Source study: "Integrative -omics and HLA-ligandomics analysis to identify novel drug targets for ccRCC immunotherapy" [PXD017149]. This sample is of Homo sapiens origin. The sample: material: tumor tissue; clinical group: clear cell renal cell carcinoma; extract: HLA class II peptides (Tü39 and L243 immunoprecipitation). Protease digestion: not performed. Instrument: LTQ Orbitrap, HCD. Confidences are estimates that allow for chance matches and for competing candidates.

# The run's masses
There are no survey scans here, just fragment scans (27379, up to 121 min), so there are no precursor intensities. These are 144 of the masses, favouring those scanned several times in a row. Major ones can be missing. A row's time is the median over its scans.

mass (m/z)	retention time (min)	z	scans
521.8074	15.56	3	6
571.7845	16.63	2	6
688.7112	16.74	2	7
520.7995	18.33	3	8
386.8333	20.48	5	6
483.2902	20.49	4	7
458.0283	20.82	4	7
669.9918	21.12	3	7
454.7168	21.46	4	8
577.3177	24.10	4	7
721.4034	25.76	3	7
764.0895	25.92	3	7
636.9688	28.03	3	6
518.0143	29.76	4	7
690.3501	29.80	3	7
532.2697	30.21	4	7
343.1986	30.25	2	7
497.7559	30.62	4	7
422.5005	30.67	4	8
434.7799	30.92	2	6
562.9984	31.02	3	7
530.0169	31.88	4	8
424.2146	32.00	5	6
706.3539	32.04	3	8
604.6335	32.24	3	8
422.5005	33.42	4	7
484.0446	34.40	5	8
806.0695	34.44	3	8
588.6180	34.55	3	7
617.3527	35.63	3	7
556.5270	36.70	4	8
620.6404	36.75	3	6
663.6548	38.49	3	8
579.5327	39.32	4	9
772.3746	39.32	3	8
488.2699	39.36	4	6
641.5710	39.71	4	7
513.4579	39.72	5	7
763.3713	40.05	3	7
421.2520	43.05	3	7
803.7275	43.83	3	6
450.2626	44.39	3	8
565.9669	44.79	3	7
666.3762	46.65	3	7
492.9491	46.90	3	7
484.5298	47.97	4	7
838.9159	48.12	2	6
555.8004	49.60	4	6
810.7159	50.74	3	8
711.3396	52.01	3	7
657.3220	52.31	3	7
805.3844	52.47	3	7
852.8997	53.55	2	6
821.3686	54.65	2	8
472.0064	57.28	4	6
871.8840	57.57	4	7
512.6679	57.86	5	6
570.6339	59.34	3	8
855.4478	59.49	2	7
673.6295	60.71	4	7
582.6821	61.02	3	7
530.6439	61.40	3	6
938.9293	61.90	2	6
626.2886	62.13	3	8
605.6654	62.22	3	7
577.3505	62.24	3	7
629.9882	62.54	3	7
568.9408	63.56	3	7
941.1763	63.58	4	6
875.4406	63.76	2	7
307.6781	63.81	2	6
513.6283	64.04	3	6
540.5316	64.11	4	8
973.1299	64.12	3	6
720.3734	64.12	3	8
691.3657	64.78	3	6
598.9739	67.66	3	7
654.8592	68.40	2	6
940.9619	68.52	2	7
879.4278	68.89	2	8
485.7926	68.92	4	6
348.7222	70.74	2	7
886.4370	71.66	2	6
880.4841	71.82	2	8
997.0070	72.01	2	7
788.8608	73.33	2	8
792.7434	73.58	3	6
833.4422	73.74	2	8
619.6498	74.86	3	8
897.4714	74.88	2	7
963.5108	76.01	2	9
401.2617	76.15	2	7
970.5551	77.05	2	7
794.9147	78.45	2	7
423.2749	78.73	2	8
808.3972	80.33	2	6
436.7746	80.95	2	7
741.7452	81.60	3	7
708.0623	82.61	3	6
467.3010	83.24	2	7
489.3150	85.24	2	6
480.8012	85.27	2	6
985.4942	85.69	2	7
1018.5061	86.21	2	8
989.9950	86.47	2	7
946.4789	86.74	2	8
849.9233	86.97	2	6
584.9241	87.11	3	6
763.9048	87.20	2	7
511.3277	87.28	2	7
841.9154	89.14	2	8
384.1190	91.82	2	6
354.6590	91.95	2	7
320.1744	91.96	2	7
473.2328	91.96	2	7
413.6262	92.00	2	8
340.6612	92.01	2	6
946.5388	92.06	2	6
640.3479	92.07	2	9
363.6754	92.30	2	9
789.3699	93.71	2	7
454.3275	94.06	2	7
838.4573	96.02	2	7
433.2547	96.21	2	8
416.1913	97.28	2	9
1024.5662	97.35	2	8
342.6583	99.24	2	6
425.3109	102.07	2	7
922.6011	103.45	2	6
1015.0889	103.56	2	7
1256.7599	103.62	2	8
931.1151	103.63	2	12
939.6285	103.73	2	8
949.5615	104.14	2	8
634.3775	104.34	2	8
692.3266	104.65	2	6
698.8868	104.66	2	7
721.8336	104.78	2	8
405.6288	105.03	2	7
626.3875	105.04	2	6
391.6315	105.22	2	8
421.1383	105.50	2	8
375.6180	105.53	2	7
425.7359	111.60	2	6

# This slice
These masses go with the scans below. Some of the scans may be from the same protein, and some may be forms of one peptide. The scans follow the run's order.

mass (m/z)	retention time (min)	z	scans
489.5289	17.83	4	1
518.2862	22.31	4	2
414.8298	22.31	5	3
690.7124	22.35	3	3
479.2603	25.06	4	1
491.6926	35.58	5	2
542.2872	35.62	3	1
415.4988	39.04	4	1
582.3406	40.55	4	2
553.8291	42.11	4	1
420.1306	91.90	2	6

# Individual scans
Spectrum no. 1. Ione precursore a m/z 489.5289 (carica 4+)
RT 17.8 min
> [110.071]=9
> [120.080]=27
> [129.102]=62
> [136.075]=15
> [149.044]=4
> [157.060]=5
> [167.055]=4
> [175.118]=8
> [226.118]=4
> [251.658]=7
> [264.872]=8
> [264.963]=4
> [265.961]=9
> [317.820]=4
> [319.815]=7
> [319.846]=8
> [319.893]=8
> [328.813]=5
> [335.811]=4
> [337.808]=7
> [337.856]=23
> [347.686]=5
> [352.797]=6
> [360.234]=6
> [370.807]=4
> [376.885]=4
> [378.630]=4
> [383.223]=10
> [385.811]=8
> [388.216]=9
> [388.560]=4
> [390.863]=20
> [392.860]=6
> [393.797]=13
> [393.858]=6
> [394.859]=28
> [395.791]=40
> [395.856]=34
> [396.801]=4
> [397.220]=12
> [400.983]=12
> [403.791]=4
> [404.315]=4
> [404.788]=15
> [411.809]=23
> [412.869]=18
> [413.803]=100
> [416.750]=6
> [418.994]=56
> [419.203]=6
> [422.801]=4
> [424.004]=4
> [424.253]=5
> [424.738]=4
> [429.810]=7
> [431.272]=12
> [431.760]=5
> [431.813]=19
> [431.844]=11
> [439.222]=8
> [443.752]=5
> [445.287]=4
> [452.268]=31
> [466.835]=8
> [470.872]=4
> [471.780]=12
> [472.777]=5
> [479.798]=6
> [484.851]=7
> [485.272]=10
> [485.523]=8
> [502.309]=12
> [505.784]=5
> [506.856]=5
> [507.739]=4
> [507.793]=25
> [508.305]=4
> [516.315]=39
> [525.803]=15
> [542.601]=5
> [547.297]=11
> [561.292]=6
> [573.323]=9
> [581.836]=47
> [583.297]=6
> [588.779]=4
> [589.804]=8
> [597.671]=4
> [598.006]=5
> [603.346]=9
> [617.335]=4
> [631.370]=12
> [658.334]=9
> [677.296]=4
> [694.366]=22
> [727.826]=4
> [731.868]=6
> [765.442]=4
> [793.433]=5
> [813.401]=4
Fragment assignments:
175.118 → y1
416.750 → y6 2+
452.268 → y7 2+
516.315 → y8 2+
581.836 → y9 2+
631.370 → y10 2+
424.004 → y13 4+
603.346 → y14 3+
419.203 → b3
694.366 → b5
347.686 → b5 2+
793.433 → b6
397.220 → b6 2+
443.752 → y7-NH3 2+
573.323 → y9-NH3 2+
388.216 → b6-H2O 2+
765.442 → a6
485.272 → prec-NH3 4+
547.297 → int. DRFK
120.080 → immonium F
424.253 → y13 4+ isotope
485.523 → prec-NH3 4+ isotope
Assignment: FDRFKVMKAKKMRNR
Conf.: 0.99
Protein: Large ribosomal subunit protein eL14 (RPL14, P50914)
Likely interfering peptide: SDKYFHARGNYDAAKRG, 4+, precursor 489.74. Ions: y3 360.234, y4 431.272, y5 502.309, y6 617.335

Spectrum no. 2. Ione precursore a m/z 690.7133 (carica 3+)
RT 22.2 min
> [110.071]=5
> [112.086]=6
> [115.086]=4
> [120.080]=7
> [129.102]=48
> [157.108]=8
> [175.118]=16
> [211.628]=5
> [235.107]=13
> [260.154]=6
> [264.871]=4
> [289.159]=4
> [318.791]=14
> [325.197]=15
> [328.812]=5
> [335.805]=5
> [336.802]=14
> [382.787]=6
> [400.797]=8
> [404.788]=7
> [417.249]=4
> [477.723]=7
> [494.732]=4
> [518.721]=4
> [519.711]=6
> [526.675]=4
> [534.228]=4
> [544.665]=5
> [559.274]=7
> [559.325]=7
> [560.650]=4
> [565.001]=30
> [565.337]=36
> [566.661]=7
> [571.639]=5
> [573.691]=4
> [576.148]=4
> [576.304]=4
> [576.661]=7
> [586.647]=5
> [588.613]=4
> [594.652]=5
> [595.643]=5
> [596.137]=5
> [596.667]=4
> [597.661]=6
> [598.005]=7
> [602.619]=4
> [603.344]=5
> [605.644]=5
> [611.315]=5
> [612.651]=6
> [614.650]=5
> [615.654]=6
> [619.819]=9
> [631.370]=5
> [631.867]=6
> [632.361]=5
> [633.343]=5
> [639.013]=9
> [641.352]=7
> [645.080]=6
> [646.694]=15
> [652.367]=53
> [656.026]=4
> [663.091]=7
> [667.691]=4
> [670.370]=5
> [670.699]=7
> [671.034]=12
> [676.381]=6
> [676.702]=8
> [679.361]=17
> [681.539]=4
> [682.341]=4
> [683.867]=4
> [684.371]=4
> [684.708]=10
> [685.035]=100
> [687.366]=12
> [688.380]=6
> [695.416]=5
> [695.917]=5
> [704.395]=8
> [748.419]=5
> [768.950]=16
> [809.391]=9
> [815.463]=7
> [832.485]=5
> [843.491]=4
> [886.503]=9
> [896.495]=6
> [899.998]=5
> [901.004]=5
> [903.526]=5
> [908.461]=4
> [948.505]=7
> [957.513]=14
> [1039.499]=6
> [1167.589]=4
Relative to scan 1, the neutral mass is about 115.03 Da heavier. The peaks in common include scan 1's y1, y10 2+ and y14 3+. Moved by the same mass: scan 1's b3 to 534.228 (b4 here), b5 to 809.391 (b6 here), b6 to 908.461 (b7 here).
Fragment assignments:
175.118 → y1
289.159 → y2
576.304 → y4
704.395 → y5
832.485 → y6
903.526 → y7
631.370 → y10 2+
695.416 → y11 2+
768.950 → y12 2+
565.001 → y13 3+
603.344 → y14 3+
652.367 → y15 3+
534.228 → b4
809.391 → b6
908.461 → b7
1039.499 → b8
1167.589 → b9
619.819 → b10 2+
683.867 → b11 2+
948.505 → b15 2+
157.108 → y1-H2O
559.274 → y4-NH3
687.366 → y5-NH3
815.463 → y6-NH3
886.503 → y7-NH3
235.107 → a2
684.708 → prec-H2O 3+
685.035 → prec-NH3 3+
112.086 → immonium R-NH3
120.080 → immonium F
565.337 → y13 3+ isotope
631.867 → y10 2+ isotope
684.371 → b11 2+ isotope
695.917 → y11 2+ isotope
Assignment: DFDRFKVMKAKKMRNR
Conf.: 0.99
Protein: Large ribosomal subunit protein eL14 (RPL14, P50914)

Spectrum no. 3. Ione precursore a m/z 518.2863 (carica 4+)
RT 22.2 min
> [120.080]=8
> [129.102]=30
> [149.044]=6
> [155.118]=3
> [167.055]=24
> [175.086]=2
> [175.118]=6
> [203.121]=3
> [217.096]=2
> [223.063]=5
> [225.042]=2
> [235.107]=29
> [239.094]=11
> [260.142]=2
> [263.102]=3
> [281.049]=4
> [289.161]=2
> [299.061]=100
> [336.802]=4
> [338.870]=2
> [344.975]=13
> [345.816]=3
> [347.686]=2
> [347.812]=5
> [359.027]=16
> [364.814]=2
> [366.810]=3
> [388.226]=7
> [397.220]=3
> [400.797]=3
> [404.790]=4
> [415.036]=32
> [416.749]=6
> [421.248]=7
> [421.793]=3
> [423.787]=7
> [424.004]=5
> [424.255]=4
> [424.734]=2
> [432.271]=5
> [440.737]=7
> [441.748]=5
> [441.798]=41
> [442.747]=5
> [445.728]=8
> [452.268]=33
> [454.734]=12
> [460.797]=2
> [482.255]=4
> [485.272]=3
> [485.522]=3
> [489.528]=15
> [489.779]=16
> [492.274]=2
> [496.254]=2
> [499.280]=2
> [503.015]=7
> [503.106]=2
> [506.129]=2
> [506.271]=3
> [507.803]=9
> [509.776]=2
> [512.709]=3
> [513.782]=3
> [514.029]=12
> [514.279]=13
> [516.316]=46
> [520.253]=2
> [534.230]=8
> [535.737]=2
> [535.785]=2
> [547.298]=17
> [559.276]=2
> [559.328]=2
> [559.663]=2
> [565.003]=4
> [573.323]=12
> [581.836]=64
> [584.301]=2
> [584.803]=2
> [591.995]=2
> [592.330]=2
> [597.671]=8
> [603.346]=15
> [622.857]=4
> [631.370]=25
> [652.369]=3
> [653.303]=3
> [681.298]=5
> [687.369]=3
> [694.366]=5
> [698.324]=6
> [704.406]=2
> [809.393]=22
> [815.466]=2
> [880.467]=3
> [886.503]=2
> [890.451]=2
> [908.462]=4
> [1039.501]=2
Same neutral mass as scan 2, in a different charge state and at about the same time. Shared peaks include scan 2's b7, b8, y1, y2, y10 2+, y13 3+, y14 3+ and y15 3+.
Fragment assignments:
175.118 → y1
289.161 → y2
416.749 → y6 2+
452.268 → y7 2+
516.316 → y8 2+
581.836 → y9 2+
388.226 → y9 3+
631.370 → y10 2+
421.248 → y10 3+
565.003 → y13 3+
424.004 → y13 4+
603.346 → y14 3+
652.369 → y15 3+
489.528 → y15 4+
263.102 → b2
534.230 → b4
681.298 → b5
809.393 → b6
908.462 → b7
454.734 → b7 2+
1039.501 → b8
520.253 → b8 2+
584.301 → b9 2+
559.276 → y4-NH3
687.369 → y5-NH3
815.466 → y6-NH3
886.503 → y7-NH3
507.803 → y8-NH3 2+
573.323 → y9-NH3 2+
622.857 → y10-NH3 2+
890.451 → b7-H2O
445.728 → b7-H2O 2+
235.107 → a2
653.303 → a5
880.467 → a7
513.782 → prec-H2O 4+
514.029 → prec-NH3 4+
260.142 → int. MK
432.271 → int. RFK
547.298 → int. DRFK
120.080 → immonium F
424.255 → y13 4+ isotope
489.779 → y15 4+ isotope
514.279 → prec-NH3 4+ isotope
584.803 → b9 2+ isotope
Assignment: DFDRFKVMKAKKMRNR
Conf.: 0.99
Protein: Large ribosomal subunit protein eL14 (RPL14, P50914)

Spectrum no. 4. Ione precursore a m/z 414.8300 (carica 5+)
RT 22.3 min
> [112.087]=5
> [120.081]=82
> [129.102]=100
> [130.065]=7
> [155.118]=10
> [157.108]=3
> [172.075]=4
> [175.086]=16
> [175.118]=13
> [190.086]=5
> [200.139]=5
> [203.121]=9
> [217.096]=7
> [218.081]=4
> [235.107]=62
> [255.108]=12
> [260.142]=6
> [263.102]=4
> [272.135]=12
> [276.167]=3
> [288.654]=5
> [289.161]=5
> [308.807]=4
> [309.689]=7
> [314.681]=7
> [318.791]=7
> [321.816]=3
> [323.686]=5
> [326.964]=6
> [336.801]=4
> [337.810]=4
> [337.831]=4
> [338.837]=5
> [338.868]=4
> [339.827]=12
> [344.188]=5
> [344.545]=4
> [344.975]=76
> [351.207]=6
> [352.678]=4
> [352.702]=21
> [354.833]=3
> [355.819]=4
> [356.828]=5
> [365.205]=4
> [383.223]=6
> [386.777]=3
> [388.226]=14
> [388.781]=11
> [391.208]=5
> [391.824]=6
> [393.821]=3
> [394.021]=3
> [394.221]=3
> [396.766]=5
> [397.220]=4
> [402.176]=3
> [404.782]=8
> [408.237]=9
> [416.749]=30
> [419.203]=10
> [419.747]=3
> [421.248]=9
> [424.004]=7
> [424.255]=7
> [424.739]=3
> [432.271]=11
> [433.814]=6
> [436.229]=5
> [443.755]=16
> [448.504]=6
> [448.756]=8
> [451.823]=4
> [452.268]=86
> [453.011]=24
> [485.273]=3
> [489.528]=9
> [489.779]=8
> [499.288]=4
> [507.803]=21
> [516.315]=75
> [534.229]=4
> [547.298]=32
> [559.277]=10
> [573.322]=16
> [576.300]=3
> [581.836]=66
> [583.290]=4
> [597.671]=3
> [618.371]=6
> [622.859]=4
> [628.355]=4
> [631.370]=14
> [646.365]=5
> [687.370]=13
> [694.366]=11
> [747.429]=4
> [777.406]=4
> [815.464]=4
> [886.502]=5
Same neutral mass as scan 3, at another charge and at about the same time. Recurring here: that scan's y2, y6 2+, y7 2+, y8 2+, y9 2+, y9 3+, y10 2+ and y10 3+.
Fragment assignments:
175.118 → y1
289.161 → y2
576.300 → y4
288.654 → y4 2+
352.702 → y5 2+
416.749 → y6 2+
452.268 → y7 2+
516.315 → y8 2+
344.545 → y8 3+
581.836 → y9 2+
388.226 → y9 3+
631.370 → y10 2+
421.248 → y10 3+
391.824 → y15 5+
263.102 → b2
534.229 → b4
157.108 → y1-H2O
272.135 → y2-NH3
559.277 → y4-NH3
687.370 → y5-NH3
344.188 → y5-NH3 2+
815.464 → y6-NH3
408.237 → y6-NH3 2+
886.502 → y7-NH3
443.755 → y7-NH3 2+
507.803 → y8-NH3 2+
573.322 → y9-NH3 2+
622.859 → y10-NH3 2+
235.107 → a2
200.139 → int. KA
260.142 → int. MK
276.167 → int. FK
419.203 → int. FDR
432.271 → int. RFK
547.298 → int. DRFK
112.087 → immonium R-NH3
120.081 → immonium F
Assignment: DFDRFKVMKAKKMRNR
Conf.: 0.99
Protein: Large ribosomal subunit protein eL14 (RPL14, P50914)

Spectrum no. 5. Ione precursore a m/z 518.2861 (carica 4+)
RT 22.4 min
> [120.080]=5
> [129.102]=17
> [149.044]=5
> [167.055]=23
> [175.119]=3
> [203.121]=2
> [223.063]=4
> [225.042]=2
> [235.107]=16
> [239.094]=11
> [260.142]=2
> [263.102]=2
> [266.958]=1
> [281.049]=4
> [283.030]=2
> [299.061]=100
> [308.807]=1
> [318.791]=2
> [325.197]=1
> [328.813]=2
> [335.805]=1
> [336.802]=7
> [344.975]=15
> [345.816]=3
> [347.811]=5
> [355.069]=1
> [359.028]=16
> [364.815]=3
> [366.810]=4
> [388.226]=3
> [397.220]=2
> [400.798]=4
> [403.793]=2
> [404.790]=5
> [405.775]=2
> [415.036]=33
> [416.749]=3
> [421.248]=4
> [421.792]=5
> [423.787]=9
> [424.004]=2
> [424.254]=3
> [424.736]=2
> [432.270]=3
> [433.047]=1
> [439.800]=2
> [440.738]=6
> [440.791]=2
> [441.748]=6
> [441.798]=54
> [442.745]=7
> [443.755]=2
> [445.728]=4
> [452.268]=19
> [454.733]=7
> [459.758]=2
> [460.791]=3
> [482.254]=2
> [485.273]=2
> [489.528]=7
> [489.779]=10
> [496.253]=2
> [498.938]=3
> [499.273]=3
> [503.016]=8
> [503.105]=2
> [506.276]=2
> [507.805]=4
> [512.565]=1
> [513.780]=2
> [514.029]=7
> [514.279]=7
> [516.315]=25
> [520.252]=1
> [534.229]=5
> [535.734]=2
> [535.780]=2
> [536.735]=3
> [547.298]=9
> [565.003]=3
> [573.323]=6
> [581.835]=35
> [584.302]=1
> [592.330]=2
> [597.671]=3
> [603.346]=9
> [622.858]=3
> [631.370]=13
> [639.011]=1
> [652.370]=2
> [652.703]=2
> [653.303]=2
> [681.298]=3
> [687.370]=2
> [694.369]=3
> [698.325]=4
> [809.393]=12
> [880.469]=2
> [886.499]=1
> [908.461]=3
Same precursor as scan 3 and at about the same time. Shared peaks include scan 3's y9 3+, y10 2+, y10 3+, y13 3+, y13 4+, y14 3+, y15 3+ and y15 4+.
Fragment assignments:
175.119 → y1
416.749 → y6 2+
452.268 → y7 2+
516.315 → y8 2+
581.835 → y9 2+
388.226 → y9 3+
631.370 → y10 2+
421.248 → y10 3+
565.003 → y13 3+
424.004 → y13 4+
603.346 → y14 3+
652.370 → y15 3+
489.528 → y15 4+
263.102 → b2
534.229 → b4
681.298 → b5
809.393 → b6
908.461 → b7
454.733 → b7 2+
520.252 → b8 2+
584.302 → b9 2+
687.370 → y5-NH3
886.499 → y7-NH3
443.755 → y7-NH3 2+
507.805 → y8-NH3 2+
573.323 → y9-NH3 2+
622.858 → y10-NH3 2+
445.728 → b7-H2O 2+
235.107 → a2
653.303 → a5
880.469 → a7
513.780 → prec-H2O 4+
514.029 → prec-NH3 4+
432.270 → int. RFK
506.276 → int. FKVM
547.298 → int. DRFK
120.080 → immonium F
424.254 → y13 4+ isotope
489.779 → y15 4+ isotope
514.279 → prec-NH3 4+ isotope
652.703 → y15 3+ isotope
Assignment: DFDRFKVMKAKKMRNR
Conf.: 0.99
Protein: Large ribosomal subunit protein eL14 (RPL14, P50914)

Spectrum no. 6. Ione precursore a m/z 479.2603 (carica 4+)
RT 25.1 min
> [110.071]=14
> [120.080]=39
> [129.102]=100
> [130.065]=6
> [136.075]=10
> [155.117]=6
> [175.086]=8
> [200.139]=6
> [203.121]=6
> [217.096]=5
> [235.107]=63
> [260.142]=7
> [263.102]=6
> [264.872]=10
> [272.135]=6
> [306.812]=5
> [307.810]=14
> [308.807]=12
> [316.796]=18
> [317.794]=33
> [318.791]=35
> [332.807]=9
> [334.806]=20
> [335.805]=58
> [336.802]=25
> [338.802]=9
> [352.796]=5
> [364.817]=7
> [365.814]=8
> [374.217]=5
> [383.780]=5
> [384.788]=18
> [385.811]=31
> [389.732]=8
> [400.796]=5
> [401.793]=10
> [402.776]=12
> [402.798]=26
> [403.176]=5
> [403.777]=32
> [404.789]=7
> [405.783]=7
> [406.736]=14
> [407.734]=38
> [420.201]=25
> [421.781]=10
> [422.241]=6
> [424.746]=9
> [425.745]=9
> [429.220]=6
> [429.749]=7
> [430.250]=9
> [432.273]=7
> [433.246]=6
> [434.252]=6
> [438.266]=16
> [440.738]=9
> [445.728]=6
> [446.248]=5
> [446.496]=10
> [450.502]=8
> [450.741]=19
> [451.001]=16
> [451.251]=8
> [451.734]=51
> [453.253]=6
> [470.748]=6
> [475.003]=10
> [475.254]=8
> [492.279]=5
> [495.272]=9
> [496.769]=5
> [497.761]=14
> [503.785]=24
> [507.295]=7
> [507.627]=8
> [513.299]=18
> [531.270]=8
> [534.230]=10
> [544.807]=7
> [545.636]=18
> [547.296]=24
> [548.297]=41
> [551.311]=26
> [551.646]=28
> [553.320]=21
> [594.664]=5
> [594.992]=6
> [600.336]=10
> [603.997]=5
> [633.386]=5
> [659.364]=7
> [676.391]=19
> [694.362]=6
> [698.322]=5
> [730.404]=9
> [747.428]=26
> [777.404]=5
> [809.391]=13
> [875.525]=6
Against scan 4, this peptide measures about 156.10 Da lighter. Shared peaks include that scan's b2 and b4. Shifted by that mass, divided by the ion's charge: that scan's y4 to 420.201 (y3 here), y7 2+ to 374.217 (y6 2+ here), y8 2+ to 438.266 (y7 2+ here), y9 2+ to 503.785 (y8 2+ here), y10 2+ to 553.320 (y9 2+ here).
Fragment assignments:
420.201 → y3
548.297 → y4
676.391 → y5
747.428 → y6
374.217 → y6 2+
875.525 → y7
438.266 → y7 2+
503.785 → y8 2+
553.320 → y9 2+
551.311 → y13 3+
600.336 → y14 3+
450.502 → y14 4+
263.102 → b2
534.230 → b4
809.391 → b6
594.664 → b14 3+
272.135 → y2-NH3
403.176 → y3-NH3
531.270 → y4-NH3
659.364 → y5-NH3
730.404 → y6-NH3
429.749 → y7-NH3 2+
495.272 → y8-NH3 2+
544.807 → y9-NH3 2+
445.728 → b7-H2O 2+
235.107 → a2
475.003 → prec-NH3 4+
430.250 → int. VMKA
432.273 → int. RFK
547.296 → int. DRFK
120.080 → immonium F
475.254 → prec-NH3 4+ isotope
551.646 → y13 3+ isotope
Assignment: DFDRFKVMKAKKMRN
Conf.: 0.99
Protein: Large ribosomal subunit protein eL14 (RPL14, P50914)

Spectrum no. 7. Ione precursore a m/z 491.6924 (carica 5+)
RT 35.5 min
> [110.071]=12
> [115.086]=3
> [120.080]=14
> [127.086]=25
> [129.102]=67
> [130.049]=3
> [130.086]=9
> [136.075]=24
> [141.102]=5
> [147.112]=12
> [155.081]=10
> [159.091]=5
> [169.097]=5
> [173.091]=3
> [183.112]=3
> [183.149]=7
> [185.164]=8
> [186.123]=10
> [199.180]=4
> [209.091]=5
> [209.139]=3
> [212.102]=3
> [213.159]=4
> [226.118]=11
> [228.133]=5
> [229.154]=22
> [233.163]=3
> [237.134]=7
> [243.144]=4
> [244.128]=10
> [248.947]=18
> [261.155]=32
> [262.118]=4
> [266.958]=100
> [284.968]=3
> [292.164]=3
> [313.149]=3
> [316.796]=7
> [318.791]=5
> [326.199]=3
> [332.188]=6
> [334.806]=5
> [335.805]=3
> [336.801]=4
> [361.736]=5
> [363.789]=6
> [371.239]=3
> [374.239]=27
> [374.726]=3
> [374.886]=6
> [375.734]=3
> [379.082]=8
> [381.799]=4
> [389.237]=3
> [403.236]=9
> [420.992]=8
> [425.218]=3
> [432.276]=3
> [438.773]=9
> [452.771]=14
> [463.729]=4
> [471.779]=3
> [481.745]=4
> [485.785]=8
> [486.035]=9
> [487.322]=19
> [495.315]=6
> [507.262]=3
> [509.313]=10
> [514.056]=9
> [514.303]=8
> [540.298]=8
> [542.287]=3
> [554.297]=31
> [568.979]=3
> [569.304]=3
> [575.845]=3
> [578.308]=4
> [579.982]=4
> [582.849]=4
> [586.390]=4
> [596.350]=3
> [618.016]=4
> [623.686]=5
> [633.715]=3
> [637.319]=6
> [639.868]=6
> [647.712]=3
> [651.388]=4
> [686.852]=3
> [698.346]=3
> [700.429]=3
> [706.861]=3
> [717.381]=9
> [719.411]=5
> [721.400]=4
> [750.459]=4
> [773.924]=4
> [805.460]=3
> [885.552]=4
Fragment assignments:
147.112 → y1
261.155 → y2
374.239 → y3
487.322 → y4
586.390 → y5
700.429 → y6
885.552 → y8
719.411 → y12 2+
596.350 → y15 3+
155.081 → b2
212.102 → b3
313.149 → b4
805.460 → b8
403.236 → b8 2+
452.771 → b9 2+
509.313 → b10 2+
582.849 → b11 2+
639.868 → b12 2+
721.400 → b13 2+
623.686 → b17 3+
129.102 → y1-H2O
130.086 → y1-NH3
243.144 → y2-H2O
244.128 → y2-NH3
127.086 → a2
110.071 → immonium H
120.080 → immonium F
136.075 → immonium Y
Assignment: GPGTKKVHVIFNYKGKNVLINK
Conf.: 0.99
Protein: Calreticulin (CALR, P27797)

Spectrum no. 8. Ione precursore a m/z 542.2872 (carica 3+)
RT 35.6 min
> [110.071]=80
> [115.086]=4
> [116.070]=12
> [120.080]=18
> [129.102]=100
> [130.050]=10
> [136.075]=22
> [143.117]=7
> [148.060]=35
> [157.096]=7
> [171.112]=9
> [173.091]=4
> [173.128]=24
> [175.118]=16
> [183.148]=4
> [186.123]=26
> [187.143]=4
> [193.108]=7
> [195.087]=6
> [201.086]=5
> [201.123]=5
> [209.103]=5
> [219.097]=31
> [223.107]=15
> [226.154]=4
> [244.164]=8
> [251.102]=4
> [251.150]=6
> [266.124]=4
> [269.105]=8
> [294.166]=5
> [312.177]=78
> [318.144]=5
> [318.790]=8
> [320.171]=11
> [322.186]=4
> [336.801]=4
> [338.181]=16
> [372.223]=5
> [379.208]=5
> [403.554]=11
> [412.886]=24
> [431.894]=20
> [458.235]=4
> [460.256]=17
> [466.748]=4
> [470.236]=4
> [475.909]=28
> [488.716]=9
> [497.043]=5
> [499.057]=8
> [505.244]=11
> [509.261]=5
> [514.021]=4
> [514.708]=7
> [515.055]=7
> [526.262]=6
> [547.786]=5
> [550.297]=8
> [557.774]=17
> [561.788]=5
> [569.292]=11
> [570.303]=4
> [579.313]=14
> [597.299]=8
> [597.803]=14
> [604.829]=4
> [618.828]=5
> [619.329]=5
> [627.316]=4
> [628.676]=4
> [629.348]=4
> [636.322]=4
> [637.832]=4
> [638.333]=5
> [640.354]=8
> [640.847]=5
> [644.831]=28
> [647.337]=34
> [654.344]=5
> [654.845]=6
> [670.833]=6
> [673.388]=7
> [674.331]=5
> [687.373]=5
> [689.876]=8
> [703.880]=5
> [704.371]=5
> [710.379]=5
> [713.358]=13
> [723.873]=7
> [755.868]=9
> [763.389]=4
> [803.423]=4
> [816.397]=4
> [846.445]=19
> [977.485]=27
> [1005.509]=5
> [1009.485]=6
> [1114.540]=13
Fragment assignments:
148.060 → y1
219.097 → y2
526.262 → y5
597.299 → y6
710.379 → y7
1005.509 → y10
627.316 → y12 2+
670.833 → y13 2+
763.389 → y15 2+
509.261 → y15 3+
157.096 → b2
372.223 → b4
458.235 → b9 2+
550.297 → b11 2+
618.828 → b12 2+
647.337 → b13 2+
703.880 → b14 2+
130.050 → y1-H2O
201.086 → y2-H2O
638.333 → b13-H2O 2+
129.102 → a2
266.124 → int. AHG
322.186 → int. AHL
379.208 → int. LAHG
110.071 → immonium H
120.080 → immonium F
619.329 → b12 2+ isotope
Assignment: VGKSTFSAHLAHGLAE
Conf.: 0.99
Protein: Cytosolic Fe-S cluster assembly factor NUBP1 (NUBP1, P53384)

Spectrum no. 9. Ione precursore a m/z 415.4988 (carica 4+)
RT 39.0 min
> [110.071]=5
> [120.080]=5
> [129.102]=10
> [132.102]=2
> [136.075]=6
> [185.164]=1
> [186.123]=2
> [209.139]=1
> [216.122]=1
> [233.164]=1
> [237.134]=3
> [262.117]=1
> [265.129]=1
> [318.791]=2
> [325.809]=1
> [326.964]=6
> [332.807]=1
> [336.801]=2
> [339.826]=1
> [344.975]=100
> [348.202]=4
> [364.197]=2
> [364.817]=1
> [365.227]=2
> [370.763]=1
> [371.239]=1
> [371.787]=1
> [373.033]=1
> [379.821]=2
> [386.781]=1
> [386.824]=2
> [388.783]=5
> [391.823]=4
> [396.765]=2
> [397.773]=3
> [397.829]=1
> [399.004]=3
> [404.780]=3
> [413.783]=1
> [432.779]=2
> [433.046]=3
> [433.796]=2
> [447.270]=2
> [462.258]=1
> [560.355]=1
Fragment assignments:
132.102 → y1
365.227 → b3
348.202 → b3-NH3
447.270 → b4-NH3
560.355 → b5-NH3
110.071 → immonium H
120.080 → immonium F
136.075 → immonium Y
Assignment: KVHVIFNYKGKNVL
Conf.: 0.60
Other contenders: something else (confidence 0.40)
Protein: Calreticulin (CALR, P27797), if the peptide is right

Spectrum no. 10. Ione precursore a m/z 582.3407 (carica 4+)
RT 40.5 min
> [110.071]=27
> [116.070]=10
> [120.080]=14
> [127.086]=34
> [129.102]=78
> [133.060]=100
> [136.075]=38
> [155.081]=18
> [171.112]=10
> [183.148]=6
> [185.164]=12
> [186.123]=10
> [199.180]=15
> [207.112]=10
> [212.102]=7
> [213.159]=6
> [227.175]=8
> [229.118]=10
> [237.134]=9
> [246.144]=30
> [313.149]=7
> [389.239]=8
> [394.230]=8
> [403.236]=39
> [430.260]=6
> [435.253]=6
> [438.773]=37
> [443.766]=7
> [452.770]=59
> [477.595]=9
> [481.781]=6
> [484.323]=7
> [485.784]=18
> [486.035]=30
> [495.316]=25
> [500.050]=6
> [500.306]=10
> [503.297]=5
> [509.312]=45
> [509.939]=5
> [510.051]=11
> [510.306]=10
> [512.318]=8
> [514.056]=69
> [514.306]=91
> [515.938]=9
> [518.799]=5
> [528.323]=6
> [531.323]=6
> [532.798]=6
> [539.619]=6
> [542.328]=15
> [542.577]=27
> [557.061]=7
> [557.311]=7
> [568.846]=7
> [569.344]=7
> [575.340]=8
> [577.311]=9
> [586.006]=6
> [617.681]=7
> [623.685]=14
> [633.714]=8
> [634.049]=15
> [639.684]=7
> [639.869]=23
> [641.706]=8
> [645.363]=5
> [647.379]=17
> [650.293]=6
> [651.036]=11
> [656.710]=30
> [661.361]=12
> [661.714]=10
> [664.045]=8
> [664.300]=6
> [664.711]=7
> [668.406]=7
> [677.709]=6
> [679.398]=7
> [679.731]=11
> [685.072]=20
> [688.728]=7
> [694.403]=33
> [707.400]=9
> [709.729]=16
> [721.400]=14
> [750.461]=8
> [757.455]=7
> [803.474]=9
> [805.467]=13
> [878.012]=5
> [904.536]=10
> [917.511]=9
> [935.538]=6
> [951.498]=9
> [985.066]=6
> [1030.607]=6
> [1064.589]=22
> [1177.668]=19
Compared with scan 7, the neutral mass is about 128.09 Da lighter. Shared peaks include that scan's b4, b8, b8 2+, b9 2+, b10 2+, b12 2+, b13 2+ and b17 3+. Moved by the same mass: scan 7's y2 to 133.060 (y1 here), y3 to 246.144 (y2 here), y8 to 757.455 (y7 here).
Fragment assignments:
133.060 → y1
246.144 → y2
757.455 → y7
155.081 → b2
212.102 → b3
313.149 → b4
569.344 → b6
668.406 → b7
805.467 → b8
403.236 → b8 2+
904.536 → b9
452.770 → b9 2+
509.312 → b10 2+
639.869 → b12 2+
721.400 → b13 2+
878.012 → b16 2+
623.685 → b17 3+
656.710 → b18 3+
694.403 → b19 3+
229.118 → y2-NH3
394.230 → b8-H2O 2+
443.766 → b9-H2O 2+
500.306 → b10-H2O 2+
127.086 → a2
512.318 → int. PGTKK
110.071 → immonium H
120.080 → immonium F
136.075 → immonium Y
Assignment: GPGTKKVHVIFNYKGKNVLIN
Conf.: 0.99
Protein: Calreticulin (CALR, P27797)

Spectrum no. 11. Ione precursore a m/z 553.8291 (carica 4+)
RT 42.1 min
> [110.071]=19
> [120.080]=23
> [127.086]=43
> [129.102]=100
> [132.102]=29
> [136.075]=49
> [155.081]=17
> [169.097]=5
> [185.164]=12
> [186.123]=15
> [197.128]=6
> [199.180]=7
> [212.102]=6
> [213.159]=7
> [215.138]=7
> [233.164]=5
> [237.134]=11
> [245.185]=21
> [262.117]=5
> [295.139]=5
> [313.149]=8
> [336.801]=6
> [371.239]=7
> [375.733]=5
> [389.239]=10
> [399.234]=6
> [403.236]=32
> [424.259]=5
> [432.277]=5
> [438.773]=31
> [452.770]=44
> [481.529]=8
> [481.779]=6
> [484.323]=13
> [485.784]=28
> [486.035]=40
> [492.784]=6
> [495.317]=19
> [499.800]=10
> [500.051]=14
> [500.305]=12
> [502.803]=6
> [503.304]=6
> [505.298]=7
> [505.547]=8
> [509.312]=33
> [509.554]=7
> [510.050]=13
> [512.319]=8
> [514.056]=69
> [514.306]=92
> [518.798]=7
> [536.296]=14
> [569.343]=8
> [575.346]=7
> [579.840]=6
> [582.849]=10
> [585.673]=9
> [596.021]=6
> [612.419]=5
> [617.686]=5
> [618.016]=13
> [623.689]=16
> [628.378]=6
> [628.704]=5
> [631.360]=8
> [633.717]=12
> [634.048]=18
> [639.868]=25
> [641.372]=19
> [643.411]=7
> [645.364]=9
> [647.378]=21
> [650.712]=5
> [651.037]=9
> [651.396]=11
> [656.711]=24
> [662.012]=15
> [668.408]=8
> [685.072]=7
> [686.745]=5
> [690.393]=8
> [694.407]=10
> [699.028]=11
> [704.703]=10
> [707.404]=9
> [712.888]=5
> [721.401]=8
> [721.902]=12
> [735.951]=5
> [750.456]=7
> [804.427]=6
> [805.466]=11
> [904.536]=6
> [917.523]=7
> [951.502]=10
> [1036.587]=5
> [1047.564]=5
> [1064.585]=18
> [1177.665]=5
Relative to scan 10, this peptide measures about 114.05 Da lighter. The peaks in common include that scan's b9, b9 2+, b10 2+, b12 2+, b13 2+, b17 3+, b18 3+ and b19 3+. Moved by the same mass: that scan's y2 to 132.102 (y1 here), y7 to 643.411 (y6 here).
Fragment assignments:
132.102 → y1
245.185 → y2
643.411 → y6
399.234 → y10 3+
634.048 → y16 3+
686.745 → y18 3+
155.081 → b2
212.102 → b3
313.149 → b4
569.343 → b6
668.408 → b7
805.466 → b8
403.236 → b8 2+
904.536 → b9
452.770 → b9 2+
509.312 → b10 2+
582.849 → b11 2+
639.868 → b12 2+
721.401 → b13 2+
585.673 → b16 3+
623.689 → b17 3+
656.711 → b18 3+
694.407 → b19 3+
295.139 → b4-H2O
500.305 → b10-H2O 2+
631.360 → b12-NH3 2+
712.888 → b13-NH3 2+
127.086 → a2
512.319 → int. PGTKK
110.071 → immonium H
120.080 → immonium F
136.075 → immonium Y
721.902 → b13 2+ isotope
Assignment: GPGTKKVHVIFNYKGKNVLI
Conf.: 0.99
Protein: Calreticulin (CALR, P27797)

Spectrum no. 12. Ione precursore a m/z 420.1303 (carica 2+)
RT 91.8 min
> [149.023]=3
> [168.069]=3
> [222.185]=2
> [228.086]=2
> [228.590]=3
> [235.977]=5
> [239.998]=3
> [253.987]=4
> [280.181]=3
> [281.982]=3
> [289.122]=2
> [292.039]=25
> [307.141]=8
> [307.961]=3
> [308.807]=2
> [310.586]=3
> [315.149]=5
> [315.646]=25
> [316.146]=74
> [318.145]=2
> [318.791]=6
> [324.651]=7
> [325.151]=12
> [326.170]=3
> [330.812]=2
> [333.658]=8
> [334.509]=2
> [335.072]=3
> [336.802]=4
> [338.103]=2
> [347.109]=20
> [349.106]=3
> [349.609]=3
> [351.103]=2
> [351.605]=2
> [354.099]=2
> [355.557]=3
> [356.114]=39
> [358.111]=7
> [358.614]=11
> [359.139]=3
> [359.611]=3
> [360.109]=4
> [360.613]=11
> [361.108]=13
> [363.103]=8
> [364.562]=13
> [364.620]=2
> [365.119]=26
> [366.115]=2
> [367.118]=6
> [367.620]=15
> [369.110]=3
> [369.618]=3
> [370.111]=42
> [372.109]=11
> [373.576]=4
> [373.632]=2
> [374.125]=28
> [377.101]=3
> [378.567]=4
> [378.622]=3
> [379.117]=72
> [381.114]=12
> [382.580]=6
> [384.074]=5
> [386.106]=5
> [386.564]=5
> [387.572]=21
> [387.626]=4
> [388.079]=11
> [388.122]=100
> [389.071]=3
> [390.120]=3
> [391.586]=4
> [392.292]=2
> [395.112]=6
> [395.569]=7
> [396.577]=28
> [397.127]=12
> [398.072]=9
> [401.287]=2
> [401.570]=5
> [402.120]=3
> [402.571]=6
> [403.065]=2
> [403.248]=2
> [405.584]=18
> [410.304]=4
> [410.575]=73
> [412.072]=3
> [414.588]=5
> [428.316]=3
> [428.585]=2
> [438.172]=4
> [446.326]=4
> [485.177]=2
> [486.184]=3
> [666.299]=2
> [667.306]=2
Fragment assignments: nothing assigned
Assignment: no peptide assigned

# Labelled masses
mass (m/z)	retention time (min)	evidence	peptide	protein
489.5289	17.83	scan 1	FDRFKVMKAKKMRNR	RPL14
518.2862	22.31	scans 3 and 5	DFDRFKVMKAKKMRNR	RPL14
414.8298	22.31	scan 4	DFDRFKVMKAKKMRNR	RPL14
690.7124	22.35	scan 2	DFDRFKVMKAKKMRNR	RPL14
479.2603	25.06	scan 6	DFDRFKVMKAKKMRN	RPL14
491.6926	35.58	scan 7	GPGTKKVHVIFNYKGKNVLINK	CALR
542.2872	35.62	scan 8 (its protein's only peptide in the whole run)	VGKSTFSAHLAHGLAE	NUBP1 (rests on one peptide)
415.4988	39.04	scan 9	KVHVIFNYKGKNVL (uncertain)	CALR, if the peptide is right
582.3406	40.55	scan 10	GPGTKKVHVIFNYKGKNVLIN	CALR
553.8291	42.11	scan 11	GPGTKKVHVIFNYKGKNVLI	CALR
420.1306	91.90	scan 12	not assigned	-

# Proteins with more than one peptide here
- Scans 1, 2, 3, 4, 5 and 6: 3 peptides of Large ribosomal subunit protein eL14 (RPL14, P50914). These scans cover residues 106-121 of its 215 residues.
- Scans 7, 10 and 11: 3 peptides of Calreticulin (CALR, P27797). These scans cover residues 138-159 of its 417 residues. Scan 9 may belong here too.